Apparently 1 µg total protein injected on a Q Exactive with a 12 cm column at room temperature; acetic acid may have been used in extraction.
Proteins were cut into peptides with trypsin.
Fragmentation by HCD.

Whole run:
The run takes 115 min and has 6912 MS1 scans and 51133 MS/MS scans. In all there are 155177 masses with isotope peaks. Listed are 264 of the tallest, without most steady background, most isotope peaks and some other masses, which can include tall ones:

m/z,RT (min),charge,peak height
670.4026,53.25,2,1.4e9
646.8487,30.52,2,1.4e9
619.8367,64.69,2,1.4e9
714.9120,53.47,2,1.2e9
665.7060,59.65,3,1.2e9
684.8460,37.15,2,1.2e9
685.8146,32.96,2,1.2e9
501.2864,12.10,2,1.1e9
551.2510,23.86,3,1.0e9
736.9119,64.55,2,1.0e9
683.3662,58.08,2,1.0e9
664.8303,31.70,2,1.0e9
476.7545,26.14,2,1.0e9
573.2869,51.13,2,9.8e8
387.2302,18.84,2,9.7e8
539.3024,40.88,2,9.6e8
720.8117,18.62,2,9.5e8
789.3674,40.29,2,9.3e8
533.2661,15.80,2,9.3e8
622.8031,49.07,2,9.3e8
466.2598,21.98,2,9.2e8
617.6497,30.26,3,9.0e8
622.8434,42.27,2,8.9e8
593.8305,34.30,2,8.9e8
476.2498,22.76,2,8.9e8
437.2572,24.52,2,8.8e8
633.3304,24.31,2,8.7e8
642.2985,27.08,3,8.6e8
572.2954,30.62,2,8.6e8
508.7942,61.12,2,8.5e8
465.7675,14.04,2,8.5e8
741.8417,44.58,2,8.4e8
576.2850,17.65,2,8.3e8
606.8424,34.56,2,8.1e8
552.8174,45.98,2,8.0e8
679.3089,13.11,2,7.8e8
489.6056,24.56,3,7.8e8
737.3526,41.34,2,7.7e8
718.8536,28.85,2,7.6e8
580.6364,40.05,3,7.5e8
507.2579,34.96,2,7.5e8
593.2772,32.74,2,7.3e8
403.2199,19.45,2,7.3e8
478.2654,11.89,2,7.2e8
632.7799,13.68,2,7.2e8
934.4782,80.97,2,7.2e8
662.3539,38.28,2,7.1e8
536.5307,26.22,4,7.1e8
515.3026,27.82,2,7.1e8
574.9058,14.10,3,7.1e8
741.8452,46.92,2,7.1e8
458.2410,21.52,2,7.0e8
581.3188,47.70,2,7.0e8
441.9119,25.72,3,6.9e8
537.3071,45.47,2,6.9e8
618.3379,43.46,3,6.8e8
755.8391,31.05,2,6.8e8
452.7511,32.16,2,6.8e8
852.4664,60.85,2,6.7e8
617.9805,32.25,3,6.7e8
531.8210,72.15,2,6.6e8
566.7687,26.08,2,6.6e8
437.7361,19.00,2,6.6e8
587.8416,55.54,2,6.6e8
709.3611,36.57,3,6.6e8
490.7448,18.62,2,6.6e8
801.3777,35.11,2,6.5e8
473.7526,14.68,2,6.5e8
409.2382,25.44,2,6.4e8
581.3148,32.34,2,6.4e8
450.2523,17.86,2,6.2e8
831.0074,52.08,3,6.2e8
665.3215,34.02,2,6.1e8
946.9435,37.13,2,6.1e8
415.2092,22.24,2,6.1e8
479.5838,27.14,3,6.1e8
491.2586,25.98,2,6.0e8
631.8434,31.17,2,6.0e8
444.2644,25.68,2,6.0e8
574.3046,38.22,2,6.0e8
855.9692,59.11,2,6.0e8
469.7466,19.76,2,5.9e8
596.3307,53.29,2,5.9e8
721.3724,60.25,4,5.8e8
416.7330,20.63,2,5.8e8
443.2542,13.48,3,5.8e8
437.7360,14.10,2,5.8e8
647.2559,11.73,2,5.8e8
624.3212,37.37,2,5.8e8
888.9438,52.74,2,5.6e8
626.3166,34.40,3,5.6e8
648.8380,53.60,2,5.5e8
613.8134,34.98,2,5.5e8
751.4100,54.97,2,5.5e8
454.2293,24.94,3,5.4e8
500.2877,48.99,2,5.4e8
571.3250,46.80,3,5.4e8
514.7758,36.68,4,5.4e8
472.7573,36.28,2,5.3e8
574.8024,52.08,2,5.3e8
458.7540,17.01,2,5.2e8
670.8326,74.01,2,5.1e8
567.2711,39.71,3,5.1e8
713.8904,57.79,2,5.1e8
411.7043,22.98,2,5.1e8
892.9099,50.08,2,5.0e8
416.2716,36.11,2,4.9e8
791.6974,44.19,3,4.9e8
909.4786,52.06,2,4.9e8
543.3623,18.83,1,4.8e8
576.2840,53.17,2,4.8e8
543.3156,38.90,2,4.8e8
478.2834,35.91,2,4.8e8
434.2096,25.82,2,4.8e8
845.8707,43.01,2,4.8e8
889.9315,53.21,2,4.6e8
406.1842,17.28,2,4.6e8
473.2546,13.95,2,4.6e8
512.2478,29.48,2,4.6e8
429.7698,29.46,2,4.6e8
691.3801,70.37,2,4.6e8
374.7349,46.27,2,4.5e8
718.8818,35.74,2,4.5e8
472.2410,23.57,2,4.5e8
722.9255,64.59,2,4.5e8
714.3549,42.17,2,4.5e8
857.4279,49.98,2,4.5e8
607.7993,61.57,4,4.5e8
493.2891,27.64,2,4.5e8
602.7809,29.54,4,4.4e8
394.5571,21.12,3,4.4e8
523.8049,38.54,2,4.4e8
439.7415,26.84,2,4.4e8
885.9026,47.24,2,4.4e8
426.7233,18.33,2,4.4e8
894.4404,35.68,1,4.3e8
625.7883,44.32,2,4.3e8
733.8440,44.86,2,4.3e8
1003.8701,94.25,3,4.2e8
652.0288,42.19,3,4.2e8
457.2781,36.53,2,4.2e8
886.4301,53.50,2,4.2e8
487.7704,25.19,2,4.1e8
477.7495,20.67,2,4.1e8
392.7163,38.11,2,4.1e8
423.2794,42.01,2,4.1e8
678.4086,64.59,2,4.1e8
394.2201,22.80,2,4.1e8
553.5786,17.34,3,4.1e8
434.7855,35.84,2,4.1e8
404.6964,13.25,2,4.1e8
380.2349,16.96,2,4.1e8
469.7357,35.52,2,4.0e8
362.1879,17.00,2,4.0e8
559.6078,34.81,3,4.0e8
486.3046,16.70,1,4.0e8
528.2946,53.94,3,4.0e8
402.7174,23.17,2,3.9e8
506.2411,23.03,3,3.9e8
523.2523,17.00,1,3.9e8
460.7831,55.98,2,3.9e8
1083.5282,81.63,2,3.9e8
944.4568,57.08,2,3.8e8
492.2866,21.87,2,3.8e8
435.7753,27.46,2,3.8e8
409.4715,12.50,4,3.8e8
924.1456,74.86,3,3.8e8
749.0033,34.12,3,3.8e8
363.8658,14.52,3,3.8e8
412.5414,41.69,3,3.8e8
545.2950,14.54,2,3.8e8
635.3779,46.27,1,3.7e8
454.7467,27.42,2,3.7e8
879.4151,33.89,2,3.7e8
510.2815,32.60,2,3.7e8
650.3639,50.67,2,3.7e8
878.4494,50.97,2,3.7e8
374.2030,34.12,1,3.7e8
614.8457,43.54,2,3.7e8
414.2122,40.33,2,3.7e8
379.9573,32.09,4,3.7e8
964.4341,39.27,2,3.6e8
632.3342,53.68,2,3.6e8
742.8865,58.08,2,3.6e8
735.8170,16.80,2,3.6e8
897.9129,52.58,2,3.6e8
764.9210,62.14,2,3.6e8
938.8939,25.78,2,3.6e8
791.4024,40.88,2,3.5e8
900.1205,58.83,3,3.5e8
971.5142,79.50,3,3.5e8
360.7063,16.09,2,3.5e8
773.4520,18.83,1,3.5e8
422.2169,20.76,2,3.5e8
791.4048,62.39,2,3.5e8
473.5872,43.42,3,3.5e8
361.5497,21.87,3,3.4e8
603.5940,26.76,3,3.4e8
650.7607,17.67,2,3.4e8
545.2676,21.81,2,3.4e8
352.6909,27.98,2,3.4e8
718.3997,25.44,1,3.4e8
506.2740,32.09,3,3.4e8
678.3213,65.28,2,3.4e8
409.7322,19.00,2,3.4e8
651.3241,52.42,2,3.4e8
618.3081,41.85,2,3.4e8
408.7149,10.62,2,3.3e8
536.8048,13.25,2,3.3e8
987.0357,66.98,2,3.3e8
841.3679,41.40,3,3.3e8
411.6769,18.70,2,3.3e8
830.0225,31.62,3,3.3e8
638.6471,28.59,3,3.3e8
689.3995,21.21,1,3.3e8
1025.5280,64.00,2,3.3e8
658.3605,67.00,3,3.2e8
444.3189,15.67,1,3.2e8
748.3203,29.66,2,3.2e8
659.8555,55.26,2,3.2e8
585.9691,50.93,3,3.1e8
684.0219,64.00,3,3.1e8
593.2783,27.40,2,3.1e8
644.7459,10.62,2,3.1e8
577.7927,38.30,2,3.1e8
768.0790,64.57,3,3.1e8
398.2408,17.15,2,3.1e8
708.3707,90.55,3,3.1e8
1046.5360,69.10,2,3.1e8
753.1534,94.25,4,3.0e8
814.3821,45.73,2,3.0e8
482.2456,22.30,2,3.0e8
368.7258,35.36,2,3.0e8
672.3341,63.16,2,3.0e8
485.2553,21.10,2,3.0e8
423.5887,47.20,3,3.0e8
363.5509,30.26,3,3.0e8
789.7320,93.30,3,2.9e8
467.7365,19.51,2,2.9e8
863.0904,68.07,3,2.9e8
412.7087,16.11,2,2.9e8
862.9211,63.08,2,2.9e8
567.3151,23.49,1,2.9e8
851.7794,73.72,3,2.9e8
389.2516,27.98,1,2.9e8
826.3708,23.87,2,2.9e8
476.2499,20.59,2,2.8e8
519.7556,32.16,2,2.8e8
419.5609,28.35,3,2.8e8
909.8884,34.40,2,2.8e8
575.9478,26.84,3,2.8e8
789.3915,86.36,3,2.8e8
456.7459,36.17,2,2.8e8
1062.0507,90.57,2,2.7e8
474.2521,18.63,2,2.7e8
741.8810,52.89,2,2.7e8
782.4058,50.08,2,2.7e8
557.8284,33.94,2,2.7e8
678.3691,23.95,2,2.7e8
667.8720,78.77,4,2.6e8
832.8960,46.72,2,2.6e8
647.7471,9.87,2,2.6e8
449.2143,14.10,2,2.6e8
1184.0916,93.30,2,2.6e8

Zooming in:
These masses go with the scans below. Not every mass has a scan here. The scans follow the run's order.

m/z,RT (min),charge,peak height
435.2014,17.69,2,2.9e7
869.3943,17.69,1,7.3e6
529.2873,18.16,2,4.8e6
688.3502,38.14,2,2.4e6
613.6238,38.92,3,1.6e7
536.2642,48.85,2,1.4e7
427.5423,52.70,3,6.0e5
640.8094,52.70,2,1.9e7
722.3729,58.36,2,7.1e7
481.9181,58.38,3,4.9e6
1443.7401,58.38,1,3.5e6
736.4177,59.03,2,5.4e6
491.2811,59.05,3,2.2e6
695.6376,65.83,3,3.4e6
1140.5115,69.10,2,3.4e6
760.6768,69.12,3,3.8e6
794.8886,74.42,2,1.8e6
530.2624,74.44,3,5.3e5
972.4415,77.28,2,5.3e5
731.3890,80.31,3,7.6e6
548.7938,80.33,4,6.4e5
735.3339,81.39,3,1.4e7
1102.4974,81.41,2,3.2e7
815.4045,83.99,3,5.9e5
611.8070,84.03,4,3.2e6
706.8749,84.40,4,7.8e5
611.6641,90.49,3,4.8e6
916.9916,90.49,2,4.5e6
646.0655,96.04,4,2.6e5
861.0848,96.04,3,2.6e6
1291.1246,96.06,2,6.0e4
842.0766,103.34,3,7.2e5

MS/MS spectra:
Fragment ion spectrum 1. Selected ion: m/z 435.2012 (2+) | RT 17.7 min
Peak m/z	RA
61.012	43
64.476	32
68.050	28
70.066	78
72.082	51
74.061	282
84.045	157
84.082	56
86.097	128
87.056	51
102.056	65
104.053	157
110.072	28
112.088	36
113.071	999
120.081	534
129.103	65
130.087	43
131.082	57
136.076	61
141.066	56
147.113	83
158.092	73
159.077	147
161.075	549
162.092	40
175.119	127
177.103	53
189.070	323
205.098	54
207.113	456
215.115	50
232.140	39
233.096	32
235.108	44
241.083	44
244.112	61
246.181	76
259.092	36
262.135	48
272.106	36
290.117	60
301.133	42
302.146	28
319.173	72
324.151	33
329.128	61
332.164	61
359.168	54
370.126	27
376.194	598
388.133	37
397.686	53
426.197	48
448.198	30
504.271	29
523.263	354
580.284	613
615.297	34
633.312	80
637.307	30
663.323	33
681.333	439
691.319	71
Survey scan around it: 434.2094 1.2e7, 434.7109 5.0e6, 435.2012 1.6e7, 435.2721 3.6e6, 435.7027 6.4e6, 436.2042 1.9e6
Call: GMTGFGSGR (confidence 99%)
Fragment annotation:
mz,ion
74.06,imm T
104.05,imm M
112.09,imm R-NH3
120.08,imm F
131.08,internal TG-CO
141.07,internal TG-H2O
158.09,y1-NH3
159.08,internal TG
161.08,a2
175.12,y1
177.10,internal GF-CO
189.07,b2
205.10,internal GF
215.12,y2-NH3
232.14,y2
233.10,internal MT
262.14,y5++
272.11,b3-H2O
290.12,b3
302.15,y3-NH3
319.17,y3
329.13,b4-H2O
332.16,y7-H2O++
359.17,y4-NH3
376.19,y4
397.69,y8-H2O++
426.20,precursor-H2O++
523.26,y5
580.28,y6
663.32,y7-H2O
681.33,y7

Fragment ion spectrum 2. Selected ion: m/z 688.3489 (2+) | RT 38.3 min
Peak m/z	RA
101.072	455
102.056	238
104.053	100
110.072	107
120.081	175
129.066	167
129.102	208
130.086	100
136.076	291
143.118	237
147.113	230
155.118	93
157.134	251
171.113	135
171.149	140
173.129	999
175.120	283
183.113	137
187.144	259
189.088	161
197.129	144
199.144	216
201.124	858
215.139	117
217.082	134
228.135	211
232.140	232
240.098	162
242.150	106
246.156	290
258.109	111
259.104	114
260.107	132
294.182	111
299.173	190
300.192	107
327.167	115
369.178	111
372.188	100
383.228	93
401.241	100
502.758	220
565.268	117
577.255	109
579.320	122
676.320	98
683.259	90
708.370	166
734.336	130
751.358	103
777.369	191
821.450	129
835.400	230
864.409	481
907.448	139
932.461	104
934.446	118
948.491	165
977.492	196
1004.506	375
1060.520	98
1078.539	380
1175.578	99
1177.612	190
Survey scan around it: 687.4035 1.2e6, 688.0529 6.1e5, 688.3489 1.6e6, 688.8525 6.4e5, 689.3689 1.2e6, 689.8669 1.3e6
Call: LSGNPGVDVNEFK (confidence 99%)
Fragment annotation:
mz,ion
102.06,imm E
120.08,imm F
129.10,y1-H2O
130.09,y1-NH3
147.11,y1
173.13,a2
183.11,b2-H2O
201.12,b2
259.10,internal SGN
294.18,y2
369.18,internal PGVD
372.19,b4
502.76,y9++
734.34,y6-NH3
751.36,y6
907.45,y8
1004.51,y9
1175.58,y11

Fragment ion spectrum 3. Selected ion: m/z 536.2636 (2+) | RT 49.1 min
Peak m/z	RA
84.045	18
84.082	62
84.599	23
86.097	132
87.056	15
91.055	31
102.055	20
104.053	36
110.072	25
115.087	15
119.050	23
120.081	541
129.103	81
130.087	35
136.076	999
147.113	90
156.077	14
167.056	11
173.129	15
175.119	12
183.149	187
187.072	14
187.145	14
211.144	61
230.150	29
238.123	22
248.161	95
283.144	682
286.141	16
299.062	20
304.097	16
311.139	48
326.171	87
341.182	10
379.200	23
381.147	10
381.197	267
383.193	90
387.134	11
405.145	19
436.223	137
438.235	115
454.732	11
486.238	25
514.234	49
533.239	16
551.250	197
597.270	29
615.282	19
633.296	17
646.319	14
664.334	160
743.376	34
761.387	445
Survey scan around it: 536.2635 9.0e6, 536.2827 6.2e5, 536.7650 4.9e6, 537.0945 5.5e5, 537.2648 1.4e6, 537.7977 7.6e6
Call: YFPLDGMTK (confidence 99%)
Fragment annotation:
mz,ion
84.08,imm K-NH3
86.10,imm L/I
104.05,imm M
120.08,imm F
129.10,y1-H2O
130.09,y1-NH3
136.08,imm Y
147.11,y1
183.15,internal PL-CO
211.14,internal PL
230.15,y2-H2O
248.16,y2
283.14,a2
286.14,internal LDG
304.10,internal DGM
311.14,b2
326.17,internal PLD
379.20,y3
381.20,y7++
383.19,internal PLDG
405.15,internal DGMT
436.22,y4
454.73,y8++
514.23,internal PLDGM
533.24,y5-H2O
551.25,y5
615.28,internal PLDGMT
646.32,y6-H2O
664.33,y6
743.38,y7-H2O
761.39,y7

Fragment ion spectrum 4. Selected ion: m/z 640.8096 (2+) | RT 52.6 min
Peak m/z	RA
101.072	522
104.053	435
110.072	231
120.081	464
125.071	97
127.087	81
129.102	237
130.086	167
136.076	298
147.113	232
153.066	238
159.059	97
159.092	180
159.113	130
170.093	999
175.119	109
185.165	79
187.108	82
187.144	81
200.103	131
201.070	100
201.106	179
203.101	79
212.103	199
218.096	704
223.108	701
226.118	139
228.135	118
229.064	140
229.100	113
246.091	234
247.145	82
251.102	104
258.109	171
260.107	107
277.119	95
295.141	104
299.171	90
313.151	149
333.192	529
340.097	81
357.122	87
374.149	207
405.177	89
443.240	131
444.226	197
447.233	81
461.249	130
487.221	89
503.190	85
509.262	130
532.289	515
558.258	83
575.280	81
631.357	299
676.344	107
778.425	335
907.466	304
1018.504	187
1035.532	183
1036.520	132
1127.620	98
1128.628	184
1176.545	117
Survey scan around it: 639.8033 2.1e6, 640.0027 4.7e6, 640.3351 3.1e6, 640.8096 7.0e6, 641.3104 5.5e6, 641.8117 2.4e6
Call: NMQEFVAQWK (confidence 99%)
Fragment annotation:
mz,ion
101.07,imm Q
104.05,imm M
120.08,imm F
129.10,y1-H2O
130.09,y1-NH3
147.11,y1
159.09,imm W
200.10,internal AQ
218.10,a2
229.06,b2-NH3
246.09,b2
247.15,internal FV
258.11,internal QE
260.11,internal MQ
277.12,internal EF
299.17,internal VAQ
333.19,y2
357.12,b3-NH3
374.15,b3
405.18,internal QEF
443.24,y3-H2O
444.23,y3-NH3
461.25,y3
503.19,b4
509.26,y8-H2O++
532.29,y4
575.28,y9-NH3++
631.36,y5
778.43,y6
907.47,y7
1018.50,y8-NH3
1035.53,y8

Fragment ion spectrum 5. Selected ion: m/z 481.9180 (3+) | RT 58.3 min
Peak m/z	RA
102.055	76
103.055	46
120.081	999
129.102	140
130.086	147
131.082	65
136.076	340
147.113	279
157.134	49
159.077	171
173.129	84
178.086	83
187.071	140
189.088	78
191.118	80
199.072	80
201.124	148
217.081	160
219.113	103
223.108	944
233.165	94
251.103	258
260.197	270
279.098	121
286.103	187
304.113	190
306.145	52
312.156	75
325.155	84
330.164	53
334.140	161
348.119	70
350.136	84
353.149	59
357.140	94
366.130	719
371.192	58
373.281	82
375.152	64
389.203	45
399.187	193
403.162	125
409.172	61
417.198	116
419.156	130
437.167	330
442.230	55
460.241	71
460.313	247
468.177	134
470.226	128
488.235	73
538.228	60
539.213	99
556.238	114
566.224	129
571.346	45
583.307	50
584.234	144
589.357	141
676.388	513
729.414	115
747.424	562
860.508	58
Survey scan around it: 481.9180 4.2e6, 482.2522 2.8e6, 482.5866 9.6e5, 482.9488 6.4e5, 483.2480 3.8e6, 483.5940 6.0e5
Call: SYDAFIASESLIK (confidence 99%)
Fragment annotation:
mz,ion
102.06,imm E
120.08,imm F
129.10,y1-H2O
130.09,y1-NH3
131.08,internal AS-CO
136.08,imm Y
147.11,y1
159.08,internal AS
173.13,internal SL-CO
187.07,internal DA
189.09,internal SE-CO
191.12,internal AF-CO
199.07,internal SE-H2O
201.12,internal SL
217.08,internal SE
219.11,internal AF
223.11,a2
251.10,b2
260.20,y2
279.10,internal YD
286.10,internal SES-H2O
304.11,internal SES
312.16,internal ESL-H2O
330.16,internal ESL
334.14,internal DAF
348.12,b3-H2O
350.14,internal YDA
366.13,b3
373.28,y3
375.15,internal ASES
409.17,a4
417.20,internal SESL
419.16,b4-H2O
437.17,b4
460.31,y4
556.24,a5
566.22,b5-H2O
571.35,y5-H2O
584.23,b5
589.36,y5
676.39,y6
729.41,y7-H2O
747.42,y7
860.51,y8

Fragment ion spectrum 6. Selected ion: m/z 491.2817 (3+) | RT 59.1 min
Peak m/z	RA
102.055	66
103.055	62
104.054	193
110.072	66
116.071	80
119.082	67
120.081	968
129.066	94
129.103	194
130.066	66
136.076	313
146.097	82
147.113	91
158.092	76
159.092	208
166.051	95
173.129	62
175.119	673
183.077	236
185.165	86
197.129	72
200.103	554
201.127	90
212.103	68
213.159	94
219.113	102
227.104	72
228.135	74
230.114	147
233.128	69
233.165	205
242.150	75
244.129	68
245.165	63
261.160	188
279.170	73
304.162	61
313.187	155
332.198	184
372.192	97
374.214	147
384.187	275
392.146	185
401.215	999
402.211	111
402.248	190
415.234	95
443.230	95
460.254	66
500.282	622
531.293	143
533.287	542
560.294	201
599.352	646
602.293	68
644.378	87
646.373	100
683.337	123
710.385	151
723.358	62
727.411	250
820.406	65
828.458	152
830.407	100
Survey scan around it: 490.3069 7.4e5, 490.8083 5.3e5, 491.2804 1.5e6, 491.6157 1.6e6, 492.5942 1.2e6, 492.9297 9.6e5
Call: AQLFALTQVVPER (confidence 99%)
Fragment annotation:
mz,ion
102.06,imm E
120.08,imm F
158.09,y1-NH3
175.12,y1
183.08,b2-NH3
197.13,internal VP
200.10,b2
212.10,internal TQ-H2O
219.11,internal FA
227.10,internal PE
228.14,internal QV
230.11,internal TQ
233.17,internal LF-CO
242.15,internal QL
261.16,internal LF
304.16,y2
313.19,b3
332.20,internal LFA
384.19,y3-NH3
401.22,y3
443.23,b4-NH3
460.25,b4
500.28,y4
531.29,b5
599.35,y5
644.38,b6
710.39,y6-NH3
727.41,y6
828.46,y7

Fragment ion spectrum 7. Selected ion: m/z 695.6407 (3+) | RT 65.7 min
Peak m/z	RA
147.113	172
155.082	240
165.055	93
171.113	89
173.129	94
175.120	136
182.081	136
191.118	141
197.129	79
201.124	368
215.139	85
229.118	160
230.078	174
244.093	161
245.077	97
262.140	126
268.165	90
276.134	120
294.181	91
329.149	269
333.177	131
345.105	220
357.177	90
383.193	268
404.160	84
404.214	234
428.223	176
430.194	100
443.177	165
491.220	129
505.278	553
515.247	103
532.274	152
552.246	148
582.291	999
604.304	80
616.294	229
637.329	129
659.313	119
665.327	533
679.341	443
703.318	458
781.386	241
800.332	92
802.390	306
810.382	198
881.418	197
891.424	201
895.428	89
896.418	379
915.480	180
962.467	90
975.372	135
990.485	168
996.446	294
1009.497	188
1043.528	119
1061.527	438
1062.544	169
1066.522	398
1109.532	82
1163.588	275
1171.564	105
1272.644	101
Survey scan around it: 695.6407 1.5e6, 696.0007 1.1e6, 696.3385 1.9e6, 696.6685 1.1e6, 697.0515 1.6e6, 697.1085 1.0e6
Call: MGQSPTEDELDAMFQAADK isolated at M+1 (confidence 99%)
Fragment annotation:
mz,ion
147.11,y1
262.14,y2
333.18,y3
404.16,b4
404.21,y4
515.25,y5-NH3
532.27,y5
679.34,y6
810.38,y7
881.42,y8
975.37,b9
996.45,y9
1109.53,y10

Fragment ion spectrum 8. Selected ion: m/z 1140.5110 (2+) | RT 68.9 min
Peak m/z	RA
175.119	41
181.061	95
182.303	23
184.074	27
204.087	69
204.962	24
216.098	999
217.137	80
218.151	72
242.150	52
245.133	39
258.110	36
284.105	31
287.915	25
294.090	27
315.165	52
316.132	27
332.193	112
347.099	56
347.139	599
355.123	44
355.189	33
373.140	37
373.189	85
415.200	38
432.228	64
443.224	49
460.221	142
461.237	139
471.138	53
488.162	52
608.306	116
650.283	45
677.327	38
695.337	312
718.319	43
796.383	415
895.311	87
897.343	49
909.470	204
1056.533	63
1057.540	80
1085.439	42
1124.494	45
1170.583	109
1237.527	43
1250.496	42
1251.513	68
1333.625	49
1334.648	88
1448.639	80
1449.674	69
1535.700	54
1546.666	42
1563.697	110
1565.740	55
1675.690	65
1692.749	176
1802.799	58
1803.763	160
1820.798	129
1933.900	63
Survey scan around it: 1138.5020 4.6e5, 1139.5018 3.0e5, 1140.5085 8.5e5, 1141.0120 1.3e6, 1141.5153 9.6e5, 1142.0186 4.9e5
Call: SQMIQEDDYNFITSFENAK (confidence 99%)
Fragment annotation:
mz,ion
216.10,b2
217.14,internal MI-CO
218.15,y2
242.15,internal IQ
245.13,internal MI
258.11,internal QE
315.17,y3-NH3
332.19,y3
347.14,b3
373.19,internal QMI
432.23,a4
443.22,y4-H2O
460.22,b4
461.24,y4
488.16,internal QEDD
608.31,y5
677.33,y6-H2O
695.34,y6
796.38,y7
909.47,y8
1056.53,y9
1057.54,y9 isotope
1170.58,y10
1546.67,y13-NH3
1563.70,y13
1692.75,y14
1802.80,y15-H2O
1803.76,y15-NH3
1820.80,y15
1933.90,y16

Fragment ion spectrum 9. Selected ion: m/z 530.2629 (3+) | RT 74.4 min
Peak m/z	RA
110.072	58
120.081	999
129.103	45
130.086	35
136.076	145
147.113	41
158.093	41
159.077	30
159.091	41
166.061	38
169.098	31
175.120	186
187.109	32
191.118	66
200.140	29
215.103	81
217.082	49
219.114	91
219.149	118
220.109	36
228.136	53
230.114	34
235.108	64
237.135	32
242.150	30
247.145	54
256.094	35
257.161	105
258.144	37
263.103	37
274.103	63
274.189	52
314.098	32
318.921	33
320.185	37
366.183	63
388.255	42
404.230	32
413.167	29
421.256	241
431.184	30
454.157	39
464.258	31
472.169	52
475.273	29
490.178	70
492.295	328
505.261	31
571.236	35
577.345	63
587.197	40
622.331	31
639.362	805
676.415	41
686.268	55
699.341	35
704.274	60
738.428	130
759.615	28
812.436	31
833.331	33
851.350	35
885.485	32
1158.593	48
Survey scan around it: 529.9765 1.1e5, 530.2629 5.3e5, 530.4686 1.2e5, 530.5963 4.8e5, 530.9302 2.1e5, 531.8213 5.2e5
Call: VDSEGTDFVFAFVR (confidence 99%)
Fragment annotation:
mz,ion
120.08,imm F
158.09,y1-NH3
159.08,internal GT
175.12,y1
187.11,a2
191.12,internal FA-CO
215.10,b2
217.08,internal SE
219.11,internal FA
219.15,internal FV-CO
235.11,internal DF-CO
247.15,internal FV
256.09,internal SEG-H2O
257.16,y2-NH3
263.10,internal DF
274.10,internal SEG
274.19,y2
320.19,y5++
366.18,internal FAF
404.23,y3-NH3
413.17,b4-H2O
421.26,y3
431.18,b4
475.27,y4-NH3
492.30,y4
571.24,b6-H2O
622.33,y5-NH3
639.36,y5
686.27,b7-H2O
704.27,b7
738.43,y6
833.33,b8-H2O
851.35,b8
1158.59,y10

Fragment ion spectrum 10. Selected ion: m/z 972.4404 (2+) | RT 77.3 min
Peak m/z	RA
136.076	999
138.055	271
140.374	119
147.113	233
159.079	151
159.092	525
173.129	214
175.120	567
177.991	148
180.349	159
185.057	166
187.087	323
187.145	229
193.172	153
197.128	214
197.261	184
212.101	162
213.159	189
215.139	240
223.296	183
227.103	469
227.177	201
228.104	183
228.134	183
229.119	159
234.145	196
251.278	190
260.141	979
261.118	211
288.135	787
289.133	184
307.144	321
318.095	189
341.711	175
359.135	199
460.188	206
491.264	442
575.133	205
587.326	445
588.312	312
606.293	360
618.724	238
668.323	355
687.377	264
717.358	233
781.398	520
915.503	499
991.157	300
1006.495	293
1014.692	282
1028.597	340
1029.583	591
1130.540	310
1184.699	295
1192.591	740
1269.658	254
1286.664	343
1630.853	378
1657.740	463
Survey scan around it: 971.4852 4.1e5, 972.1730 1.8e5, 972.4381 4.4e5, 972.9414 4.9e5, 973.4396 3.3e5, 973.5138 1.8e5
Call: TWGDYESVTDALDALC[+57.0215]K (confidence 99%)
Fragment annotation:
mz,ion
136.08,imm Y
147.11,y1
159.09,imm W
260.14,a2
288.14,b2
289.13,y2-H2O
307.14,y2
359.14,internal WGD
460.19,b4
491.26,y4
606.29,y5
1006.50,y9
1192.59,y11

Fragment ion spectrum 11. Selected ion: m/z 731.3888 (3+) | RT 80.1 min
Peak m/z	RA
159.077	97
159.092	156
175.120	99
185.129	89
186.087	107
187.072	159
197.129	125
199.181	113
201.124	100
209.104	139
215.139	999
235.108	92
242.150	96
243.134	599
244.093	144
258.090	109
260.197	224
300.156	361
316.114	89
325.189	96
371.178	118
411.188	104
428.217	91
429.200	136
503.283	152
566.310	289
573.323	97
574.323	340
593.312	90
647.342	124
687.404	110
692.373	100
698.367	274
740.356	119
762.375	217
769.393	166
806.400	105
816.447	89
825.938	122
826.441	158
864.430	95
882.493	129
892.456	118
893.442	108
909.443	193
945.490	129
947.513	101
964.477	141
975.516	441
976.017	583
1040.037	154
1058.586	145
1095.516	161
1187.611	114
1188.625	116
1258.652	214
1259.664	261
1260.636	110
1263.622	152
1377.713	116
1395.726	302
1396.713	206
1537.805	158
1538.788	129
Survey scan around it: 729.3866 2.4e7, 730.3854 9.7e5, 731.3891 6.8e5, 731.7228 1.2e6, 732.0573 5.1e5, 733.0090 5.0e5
Call: LEGELLAAHAELEEIANELK (confidence 99%)
Fragment annotation:
mz,ion
159.08,internal EG-CO
185.13,internal LA
186.09,internal AN
187.07,internal EG
209.10,internal AH
215.14,a2
243.13,b2
244.09,internal NE
260.20,y2
300.16,b3
316.11,internal EGE
411.19,b4-H2O
428.22,internal EIAN
429.20,b4
503.28,y4
574.32,y5
687.40,y6
698.37,y12++
769.39,y14++
816.45,y7
825.94,y15++
826.44,y15++ isotope
882.49,y16++
945.49,y8
975.52,y18++
976.02,y18++ isotope
1040.04,y19++
1058.59,y9
1187.61,y10
1188.63,y10 isotope
1258.65,y11
1259.66,y11 isotope
1377.71,y12-H2O
1395.73,y12
1537.81,y14

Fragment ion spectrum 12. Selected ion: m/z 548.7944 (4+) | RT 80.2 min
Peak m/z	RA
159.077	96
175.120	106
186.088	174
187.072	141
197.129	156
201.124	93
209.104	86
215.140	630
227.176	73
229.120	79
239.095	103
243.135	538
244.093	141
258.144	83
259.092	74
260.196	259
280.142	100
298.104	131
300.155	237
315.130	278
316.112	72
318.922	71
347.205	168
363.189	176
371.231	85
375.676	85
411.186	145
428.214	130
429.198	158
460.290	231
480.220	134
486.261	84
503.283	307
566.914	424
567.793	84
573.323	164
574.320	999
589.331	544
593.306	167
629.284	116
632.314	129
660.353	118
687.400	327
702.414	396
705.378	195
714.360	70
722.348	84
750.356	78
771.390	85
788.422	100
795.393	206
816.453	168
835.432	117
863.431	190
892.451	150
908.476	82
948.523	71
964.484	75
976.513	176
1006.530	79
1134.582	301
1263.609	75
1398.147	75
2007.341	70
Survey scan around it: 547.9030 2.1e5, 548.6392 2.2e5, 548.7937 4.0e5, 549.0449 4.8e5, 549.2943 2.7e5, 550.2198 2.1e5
Same neutral mass as scan 11, at another charge and at about the same time. Shared peaks include scan 11's b2, b3, b4, y2, y4, y5, y6 and y7.
Call: LEGELLAAHAELEEIANELK (confidence 90%)
Fragment annotation:
mz,ion
215.14,a2
243.14,b2
260.20,y2
280.14,internal AAH
298.10,internal EGE-H2O
300.16,b3
315.13,internal ANE
316.11,internal EGE
371.23,y3-H2O
411.19,b4-H2O
428.21,internal EIAN
429.20,b4
486.26,y4-NH3
503.28,y4
567.79,b11++
574.32,y5
687.40,y6
816.45,y7
1134.58,b11

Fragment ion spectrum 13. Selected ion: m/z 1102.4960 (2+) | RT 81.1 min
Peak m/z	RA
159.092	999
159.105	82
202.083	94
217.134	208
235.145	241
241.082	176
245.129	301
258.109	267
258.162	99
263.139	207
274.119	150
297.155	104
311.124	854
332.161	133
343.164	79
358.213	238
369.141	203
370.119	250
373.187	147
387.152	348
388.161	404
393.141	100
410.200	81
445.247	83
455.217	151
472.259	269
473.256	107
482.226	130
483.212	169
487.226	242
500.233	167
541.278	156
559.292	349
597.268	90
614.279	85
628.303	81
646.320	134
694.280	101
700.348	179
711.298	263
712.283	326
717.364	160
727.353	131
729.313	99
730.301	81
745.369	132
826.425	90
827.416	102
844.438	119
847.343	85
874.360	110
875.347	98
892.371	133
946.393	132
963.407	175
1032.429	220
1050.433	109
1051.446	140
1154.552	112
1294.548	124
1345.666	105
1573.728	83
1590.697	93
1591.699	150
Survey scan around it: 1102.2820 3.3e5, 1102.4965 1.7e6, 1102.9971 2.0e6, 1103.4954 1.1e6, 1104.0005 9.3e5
Call: QEEINDYASPFINSWVYE (confidence 99%)
Fragment annotation:
mz,ion
159.09,imm W
202.08,internal NS
217.13,internal PF-CO
235.15,internal VY-CO
241.08,b2-NH3
245.13,internal PF
258.11,b2
263.14,internal VY
274.12,internal SW
311.12,y2
332.16,internal SPF
343.16,internal IND
358.21,internal PFI
369.14,b3-H2O
373.19,internal SWV
387.15,b3
388.16,internal NSW
393.14,internal NDY
445.25,internal SPFI
472.26,internal PFIN
482.23,b4-H2O
483.21,b4-NH3
500.23,b4
559.29,internal PFINS
614.28,b5
711.30,b6-H2O
712.28,b6-NH3
729.31,b6
745.37,internal PFINSW
874.36,b7-H2O
875.35,b7-NH3
892.37,b7
963.41,b8
1032.43,b9-H2O
1050.43,b9
1051.45,b9 isotope
1154.55,y9
1294.55,b11
1590.70,y13
1591.70,b14-NH3

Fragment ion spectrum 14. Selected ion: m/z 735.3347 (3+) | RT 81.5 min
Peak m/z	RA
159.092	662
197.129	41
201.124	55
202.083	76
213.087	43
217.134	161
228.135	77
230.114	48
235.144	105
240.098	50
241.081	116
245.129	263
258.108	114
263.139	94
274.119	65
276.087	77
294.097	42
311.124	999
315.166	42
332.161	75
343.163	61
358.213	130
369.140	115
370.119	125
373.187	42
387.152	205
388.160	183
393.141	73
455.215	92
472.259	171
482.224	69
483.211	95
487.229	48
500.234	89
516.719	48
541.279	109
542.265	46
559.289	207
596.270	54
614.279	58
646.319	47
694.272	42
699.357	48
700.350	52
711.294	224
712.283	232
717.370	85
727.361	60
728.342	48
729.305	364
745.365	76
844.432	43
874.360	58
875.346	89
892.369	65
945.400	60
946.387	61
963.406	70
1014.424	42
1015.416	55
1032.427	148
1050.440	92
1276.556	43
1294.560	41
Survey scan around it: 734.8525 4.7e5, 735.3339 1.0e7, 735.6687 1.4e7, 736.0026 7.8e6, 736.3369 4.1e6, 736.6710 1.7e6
Same neutral mass as scan 13, at another charge and at about the same time. Recurring here: that scan's b4, b5, b6, b7, b8, b9, b11 and y2.
Call: QEEINDYASPFINSWVYE (confidence 99%)
Fragment annotation:
mz,ion
159.09,imm W
202.08,internal NS
217.13,internal PF-CO
228.14,internal IN
230.11,a2
235.14,internal VY-CO
240.10,b2-H2O
241.08,b2-NH3
245.13,internal PF
258.11,b2
263.14,internal VY
274.12,internal SW
311.12,y2
315.17,internal INS
332.16,internal SPF
343.16,internal IND
358.21,internal PFI
369.14,b3-H2O
373.19,internal SWV
387.15,b3
388.16,internal NSW
393.14,internal NDY
472.26,internal PFIN
482.22,b4-H2O
483.21,b4-NH3
487.23,internal NSWV
500.23,b4
559.29,internal PFINS
596.27,y4
614.28,b5
711.29,b6-H2O
712.28,b6-NH3
729.31,b6
745.37,internal PFINSW
874.36,b7-H2O
875.35,b7-NH3
892.37,b7
945.40,b8-H2O
946.39,b8-NH3
963.41,b8
1032.43,b9-H2O
1050.44,b9
1276.56,b11-H2O
1294.56,b11

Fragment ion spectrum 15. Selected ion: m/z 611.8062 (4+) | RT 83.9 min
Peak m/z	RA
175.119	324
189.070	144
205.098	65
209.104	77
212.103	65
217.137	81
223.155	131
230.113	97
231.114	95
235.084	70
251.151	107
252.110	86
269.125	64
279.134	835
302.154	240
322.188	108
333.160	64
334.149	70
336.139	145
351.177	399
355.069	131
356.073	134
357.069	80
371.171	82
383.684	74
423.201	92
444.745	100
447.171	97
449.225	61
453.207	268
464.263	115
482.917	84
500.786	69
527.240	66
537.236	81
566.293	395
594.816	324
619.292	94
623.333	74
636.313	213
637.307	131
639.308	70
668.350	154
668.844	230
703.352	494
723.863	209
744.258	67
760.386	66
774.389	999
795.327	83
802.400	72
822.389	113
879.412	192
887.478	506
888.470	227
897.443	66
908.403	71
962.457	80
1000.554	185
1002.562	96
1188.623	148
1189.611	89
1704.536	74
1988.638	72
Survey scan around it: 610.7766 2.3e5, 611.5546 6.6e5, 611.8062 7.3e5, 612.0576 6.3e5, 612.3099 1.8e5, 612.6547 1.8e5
Call: VNHIGDWGTQFGMLIAHLYDR isolated at M+1 (confidence 98%)
Fragment annotation:
mz,ion
175.12,y1
189.07,internal GM
205.10,internal FG
209.10,internal AH
212.10,internal TQ-H2O
223.16,internal HI-CO
230.11,internal TQ
251.15,internal HI
252.11,internal NH
302.15,internal GML
322.19,internal IAH
334.15,b3-NH3
336.14,internal FGM
351.18,b3
423.20,internal HIGD
449.23,internal FGML
453.21,y3
464.26,b4
500.79,y8++
566.29,y4
594.82,y10++
619.29,b6-NH3
636.31,b6
668.35,y11++
703.35,y5
723.86,y12-NH3++
774.39,y6
802.40,y14-H2O++
822.39,b7
879.41,b8
887.48,y7
962.46,b9-H2O
1000.55,y8
1188.62,y10

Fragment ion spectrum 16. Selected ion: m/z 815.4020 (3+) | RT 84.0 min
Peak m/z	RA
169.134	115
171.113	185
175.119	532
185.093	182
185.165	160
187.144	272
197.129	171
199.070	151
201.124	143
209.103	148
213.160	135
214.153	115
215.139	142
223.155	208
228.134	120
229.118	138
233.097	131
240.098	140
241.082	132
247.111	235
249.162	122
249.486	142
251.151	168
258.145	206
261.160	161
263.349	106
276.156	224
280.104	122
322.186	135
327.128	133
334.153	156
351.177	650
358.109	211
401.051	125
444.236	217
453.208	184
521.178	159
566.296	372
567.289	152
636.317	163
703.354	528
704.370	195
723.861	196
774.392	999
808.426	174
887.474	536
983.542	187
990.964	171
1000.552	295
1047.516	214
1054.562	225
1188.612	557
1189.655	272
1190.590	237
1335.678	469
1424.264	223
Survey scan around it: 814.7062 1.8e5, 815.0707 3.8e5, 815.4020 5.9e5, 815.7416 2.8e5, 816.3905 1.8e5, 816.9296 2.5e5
Call: VNHIGDWGTQ[+0.9840]FGMLIAHLYDR (confidence 90%)
Fragment annotation:
mz,ion
171.11,internal IG
175.12,y1
209.10,internal AH
223.16,internal HI-CO
251.15,internal HI
322.19,internal IAH
334.15,b3-NH3
351.18,b3
444.24,y7++
453.21,y3
566.30,y4
636.32,b6
703.35,y5
723.86,y12-H2O++
774.39,y6
887.47,y7
983.54,y8-NH3
990.96,y17++
1000.55,y8
1047.52,y18++
1188.61,y10
1335.68,y11

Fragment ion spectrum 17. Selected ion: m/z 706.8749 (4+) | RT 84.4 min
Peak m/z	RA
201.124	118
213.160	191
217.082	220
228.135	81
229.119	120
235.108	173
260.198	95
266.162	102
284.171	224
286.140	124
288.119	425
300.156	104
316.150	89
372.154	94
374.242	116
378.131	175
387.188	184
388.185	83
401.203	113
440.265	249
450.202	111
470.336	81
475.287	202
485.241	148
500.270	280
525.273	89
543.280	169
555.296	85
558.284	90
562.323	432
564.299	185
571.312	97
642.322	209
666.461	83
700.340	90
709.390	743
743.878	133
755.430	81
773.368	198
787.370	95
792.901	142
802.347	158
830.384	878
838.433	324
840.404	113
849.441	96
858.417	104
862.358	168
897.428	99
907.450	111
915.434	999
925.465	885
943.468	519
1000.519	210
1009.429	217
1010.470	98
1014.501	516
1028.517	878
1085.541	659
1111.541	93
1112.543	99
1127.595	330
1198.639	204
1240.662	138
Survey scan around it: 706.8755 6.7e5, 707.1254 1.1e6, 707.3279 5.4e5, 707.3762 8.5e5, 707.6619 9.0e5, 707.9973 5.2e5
Call: IAYHTNSAGLVLVTDAIAALGMSDGVHK (confidence 99%)
Fragment annotation:
mz,ion
201.12,internal VT
213.16,internal LV
217.08,internal TD
235.11,internal AY
266.16,y2-H2O
284.17,y2
288.12,internal TDA
300.16,internal DAI
316.15,internal VTD
387.19,y7++
401.20,internal TDAI
440.27,y4
485.24,b4
543.28,y11++
555.30,y5
564.30,b11++
642.32,y6
700.34,b6
773.37,y7
787.37,b7
792.90,y16++
830.38,y8
840.40,b8-H2O
849.44,y17++
858.42,b8
897.43,b9-H2O
915.43,b9
925.47,y9-H2O
943.47,y9
1000.52,a10
1014.50,y10
1028.52,b10
1085.54,y11
1127.60,b11
1198.64,y12
1240.66,b12
Further peaks fit a co-eluting peptide: LDGAQFDDFWSEFSTNIK, charge 3, m/z 707.33; its peaks: b2 229.12, y2 260.20, b3 286.14, y3 374.24, y4 475.29, y5 562.32, y6 709.39, y7 838.43, b8 862.36, b9 1009.43, y9 1111.54

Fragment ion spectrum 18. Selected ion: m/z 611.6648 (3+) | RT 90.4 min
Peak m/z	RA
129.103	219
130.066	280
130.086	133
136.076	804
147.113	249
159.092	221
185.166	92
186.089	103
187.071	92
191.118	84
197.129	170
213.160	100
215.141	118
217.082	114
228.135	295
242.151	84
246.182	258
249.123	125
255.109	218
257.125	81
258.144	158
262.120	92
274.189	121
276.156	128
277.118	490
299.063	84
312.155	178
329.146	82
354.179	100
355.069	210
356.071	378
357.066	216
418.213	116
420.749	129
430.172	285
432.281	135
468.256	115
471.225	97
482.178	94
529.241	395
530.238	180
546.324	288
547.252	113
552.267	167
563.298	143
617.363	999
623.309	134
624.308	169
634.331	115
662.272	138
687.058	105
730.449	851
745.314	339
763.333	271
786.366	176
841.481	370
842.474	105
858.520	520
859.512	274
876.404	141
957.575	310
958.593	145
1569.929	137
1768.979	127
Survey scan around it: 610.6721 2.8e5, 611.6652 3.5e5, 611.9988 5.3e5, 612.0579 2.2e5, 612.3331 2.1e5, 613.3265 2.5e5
Call: EGFNVDTIVQLANSVVK (confidence 99%)
Fragment annotation:
mz,ion
129.10,y1-H2O
130.09,y1-NH3
147.11,y1
185.17,internal IV-CO
186.09,internal AN
187.07,b2
197.13,internal TI-H2O
213.16,internal IV
215.14,internal TI
217.08,internal DT
228.14,internal VQ
242.15,internal QL
246.18,y2
262.12,internal FN
329.15,internal NVD
420.75,y8-H2O++
430.17,b4-H2O
432.28,y4
529.24,b5-H2O
546.32,y5
547.25,b5
617.36,y6
662.27,b6
730.45,y7
745.31,b7-H2O
763.33,b7
841.48,y8-NH3
876.40,b8
957.58,y9

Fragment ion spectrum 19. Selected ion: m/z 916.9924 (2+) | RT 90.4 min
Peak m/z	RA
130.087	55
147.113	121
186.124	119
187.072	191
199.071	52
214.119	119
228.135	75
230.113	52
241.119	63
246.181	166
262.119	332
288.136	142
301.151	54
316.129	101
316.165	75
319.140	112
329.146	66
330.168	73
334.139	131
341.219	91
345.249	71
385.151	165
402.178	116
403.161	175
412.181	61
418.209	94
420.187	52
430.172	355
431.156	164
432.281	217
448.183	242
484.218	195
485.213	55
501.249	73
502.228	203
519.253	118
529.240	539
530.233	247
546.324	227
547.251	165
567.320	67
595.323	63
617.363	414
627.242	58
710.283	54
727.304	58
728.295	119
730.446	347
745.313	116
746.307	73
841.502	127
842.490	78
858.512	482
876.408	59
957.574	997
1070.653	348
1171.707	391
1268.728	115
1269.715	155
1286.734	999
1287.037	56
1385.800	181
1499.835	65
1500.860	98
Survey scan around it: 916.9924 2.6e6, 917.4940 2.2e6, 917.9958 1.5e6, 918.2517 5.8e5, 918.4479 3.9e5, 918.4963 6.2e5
The same neutral mass as scan 18, in a different charge state and at about the same time. Shared peaks include scan 18's b8, y1, y2, y4, y5, y6, y7 and y9.
Call: EGFNVDTIVQLANSVVK (confidence 99%)
Fragment annotation:
mz,ion
130.09,y1-NH3
147.11,y1
186.12,internal NV-CO
187.07,b2
214.12,internal NV
228.14,internal VQ
246.18,y2
262.12,internal FN
301.15,internal NSV
316.13,b3-H2O
319.14,internal GFN
329.15,internal NVD
330.17,internal DTI
334.14,b3
341.22,internal IVQ
345.25,y3
418.21,internal GFNV
420.19,a4
430.17,b4-H2O
431.16,b4-NH3
432.28,y4
448.18,b4
519.25,a5
529.24,b5-H2O
546.32,y5
547.25,b5
617.36,y6
730.45,y7
745.31,b7-H2O
858.51,y8
876.41,b8
957.57,y9
1070.65,y10
1171.71,y11
1268.73,y12-H2O
1269.72,y12-NH3
1286.73,y12
1385.80,y13
1499.84,y14

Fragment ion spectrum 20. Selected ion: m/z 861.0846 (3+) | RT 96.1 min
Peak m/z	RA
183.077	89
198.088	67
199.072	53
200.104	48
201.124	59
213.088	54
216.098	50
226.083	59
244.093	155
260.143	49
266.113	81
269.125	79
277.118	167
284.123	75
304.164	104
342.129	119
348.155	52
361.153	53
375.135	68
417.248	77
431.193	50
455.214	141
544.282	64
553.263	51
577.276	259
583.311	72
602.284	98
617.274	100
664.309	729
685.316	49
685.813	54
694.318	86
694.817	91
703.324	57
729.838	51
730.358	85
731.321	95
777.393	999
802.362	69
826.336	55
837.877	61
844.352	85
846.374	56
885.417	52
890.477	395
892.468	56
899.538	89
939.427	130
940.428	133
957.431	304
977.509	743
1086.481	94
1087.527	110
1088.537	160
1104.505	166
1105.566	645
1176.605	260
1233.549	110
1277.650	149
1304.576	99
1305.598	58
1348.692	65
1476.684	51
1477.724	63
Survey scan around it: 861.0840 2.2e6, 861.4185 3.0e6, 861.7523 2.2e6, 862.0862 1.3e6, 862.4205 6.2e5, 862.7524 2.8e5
Call: ENMKPDELFEATAQSILSC[+57.0215]LER (confidence 99%)
Fragment annotation:
mz,ion
200.10,internal AQ
201.12,internal SI
213.09,internal PD
216.10,a2
226.08,b2-H2O
244.09,b2
260.14,internal MK
277.12,internal FE
304.16,y2
342.13,internal PDE
348.16,internal FEA
361.15,internal LSC[+57.0215]
375.14,b3
417.25,y3
455.21,internal PDEL
544.28,y9-H2O++
577.28,y4
602.28,internal PDELF
617.27,b10++
664.31,y5
694.32,b12-H2O++
694.82,b12-H2O++ isotope
703.32,b12++
729.84,b13-H2O++
730.36,y13-H2O++
731.32,internal PDELFE
777.39,y6
826.34,b7-H2O
837.88,b15-NH3++
844.35,b7
846.37,b15++
890.48,y7
939.43,b8-H2O
940.43,b8-H2O isotope
957.43,b8
977.51,y8
1086.48,b9-H2O
1088.54,y9-NH3
1104.51,b9
1105.57,y9
1176.61,y10
1233.55,b10
1277.65,y11
1304.58,b11
1348.69,y12
1476.68,b13
1477.72,y13

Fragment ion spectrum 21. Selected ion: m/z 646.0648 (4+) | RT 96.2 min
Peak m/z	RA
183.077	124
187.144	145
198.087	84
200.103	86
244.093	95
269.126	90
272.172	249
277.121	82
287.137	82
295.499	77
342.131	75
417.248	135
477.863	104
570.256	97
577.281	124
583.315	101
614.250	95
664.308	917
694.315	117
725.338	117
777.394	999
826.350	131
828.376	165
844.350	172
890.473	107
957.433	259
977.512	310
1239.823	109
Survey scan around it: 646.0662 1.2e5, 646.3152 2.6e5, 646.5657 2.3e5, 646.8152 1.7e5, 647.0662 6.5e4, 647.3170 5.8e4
Same neutral mass as scan 20, in a different charge state and at about the same time. Shared peaks include scan 20's b7, b8, y3, y4, y5, y6, y7 and y8.
Call: ENMKPDELFEATAQSILSC[+57.0215]LER (confidence 90%)
Fragment annotation:
mz,ion
200.10,internal AQ
244.09,b2
277.12,internal FE
287.14,y2-NH3
342.13,internal PDE
417.25,y3
577.28,y4
664.31,y5
694.32,b12-H2O++
777.39,y6
826.35,b7-H2O
844.35,b7
890.47,y7
957.43,b8
977.51,y8

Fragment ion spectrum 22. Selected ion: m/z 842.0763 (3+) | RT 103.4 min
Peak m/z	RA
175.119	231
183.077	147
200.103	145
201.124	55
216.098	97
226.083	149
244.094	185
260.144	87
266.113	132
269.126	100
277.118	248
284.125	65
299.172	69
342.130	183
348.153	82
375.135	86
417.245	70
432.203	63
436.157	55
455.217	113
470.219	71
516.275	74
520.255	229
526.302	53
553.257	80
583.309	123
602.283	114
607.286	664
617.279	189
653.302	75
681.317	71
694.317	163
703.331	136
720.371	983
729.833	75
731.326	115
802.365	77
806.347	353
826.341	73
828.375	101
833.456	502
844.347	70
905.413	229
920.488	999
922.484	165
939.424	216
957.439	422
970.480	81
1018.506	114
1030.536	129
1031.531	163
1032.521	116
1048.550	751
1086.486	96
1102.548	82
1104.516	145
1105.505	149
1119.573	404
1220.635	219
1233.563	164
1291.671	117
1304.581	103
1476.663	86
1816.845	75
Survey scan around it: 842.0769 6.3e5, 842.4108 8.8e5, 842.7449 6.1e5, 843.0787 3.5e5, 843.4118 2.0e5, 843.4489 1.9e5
Against scan 21, this peptide measures about 57.02 Da lighter. Shared peaks include scan 21's b2, b7, b8 and y3. Shifted by that mass: scan 21's y4 to 520.26, y5 to 607.29, y6 to 720.37, y7 to 833.46, y8 to 920.49.
Call: ENMKPDELFEATAQSILSCLER (confidence 99%)
Fragment annotation:
mz,ion
175.12,y1
200.10,internal AQ
201.12,internal SI
216.10,a2
226.08,b2-H2O
244.09,b2
260.14,internal MK
277.12,internal FE
342.13,internal PDE
348.15,internal FEA
375.14,b3
417.25,y3
455.22,internal PDEL
470.22,b8-H2O++
520.26,y4
602.28,internal PDELF
607.29,y5
617.28,b10++
694.32,b12-H2O++
703.33,b12++
720.37,y6
729.83,b13-H2O++
731.33,internal PDELFE
826.34,b7-H2O
833.46,y7
844.35,b7
920.49,y8
939.42,b8-H2O
957.44,b8
1030.54,y9-H2O
1031.53,y9-NH3
1048.55,y9
1086.49,b9-H2O
1102.55,y10-NH3
1104.52,b9
1119.57,y10
1220.64,y11
1233.56,b10
1291.67,y12
1304.58,b11
1476.66,b13

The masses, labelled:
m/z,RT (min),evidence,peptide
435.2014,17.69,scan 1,GMTGFGSGR
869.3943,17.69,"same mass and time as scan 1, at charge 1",GMTGFGSGR
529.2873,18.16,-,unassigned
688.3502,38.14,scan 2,LSGNPGVDVNEFK
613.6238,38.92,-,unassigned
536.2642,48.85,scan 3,YFPLDGMTK
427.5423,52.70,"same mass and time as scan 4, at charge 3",NMQEFVAQWK
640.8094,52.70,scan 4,NMQEFVAQWK
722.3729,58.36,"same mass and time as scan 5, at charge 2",SYDAFIASESLIK
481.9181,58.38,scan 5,SYDAFIASESLIK
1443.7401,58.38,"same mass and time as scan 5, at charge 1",SYDAFIASESLIK
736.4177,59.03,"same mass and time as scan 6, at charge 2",AQLFALTQVVPER
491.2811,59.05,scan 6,AQLFALTQVVPER
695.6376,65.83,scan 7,MGQSPTEDELDAMFQAADK isolated at M+1
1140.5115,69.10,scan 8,SQMIQEDDYNFITSFENAK
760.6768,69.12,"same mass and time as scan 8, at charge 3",SQMIQEDDYNFITSFENAK
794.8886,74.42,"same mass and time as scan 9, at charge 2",VDSEGTDFVFAFVR
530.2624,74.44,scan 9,VDSEGTDFVFAFVR
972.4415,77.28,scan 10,TWGDYESVTDALDALC[+57.0215]K
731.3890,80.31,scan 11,LEGELLAAHAELEEIANELK
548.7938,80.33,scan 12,LEGELLAAHAELEEIANELK
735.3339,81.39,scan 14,QEEINDYASPFINSWVYE
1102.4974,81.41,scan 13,QEEINDYASPFINSWVYE
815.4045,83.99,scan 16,VNHIGDWGTQ[+0.9840]FGMLIAHLYDR
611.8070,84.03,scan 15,VNHIGDWGTQFGMLIAHLYDR isolated at M+1
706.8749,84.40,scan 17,IAYHTNSAGLVLVTDAIAALGMSDGVHK
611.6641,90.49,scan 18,EGFNVDTIVQLANSVVK
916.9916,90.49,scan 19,EGFNVDTIVQLANSVVK
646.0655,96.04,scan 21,ENMKPDELFEATAQSILSC[+57.0215]LER
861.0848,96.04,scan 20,ENMKPDELFEATAQSILSC[+57.0215]LER
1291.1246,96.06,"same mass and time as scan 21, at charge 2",ENMKPDELFEATAQSILSC[+57.0215]LER
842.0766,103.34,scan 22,ENMKPDELFEATAQSILSCLER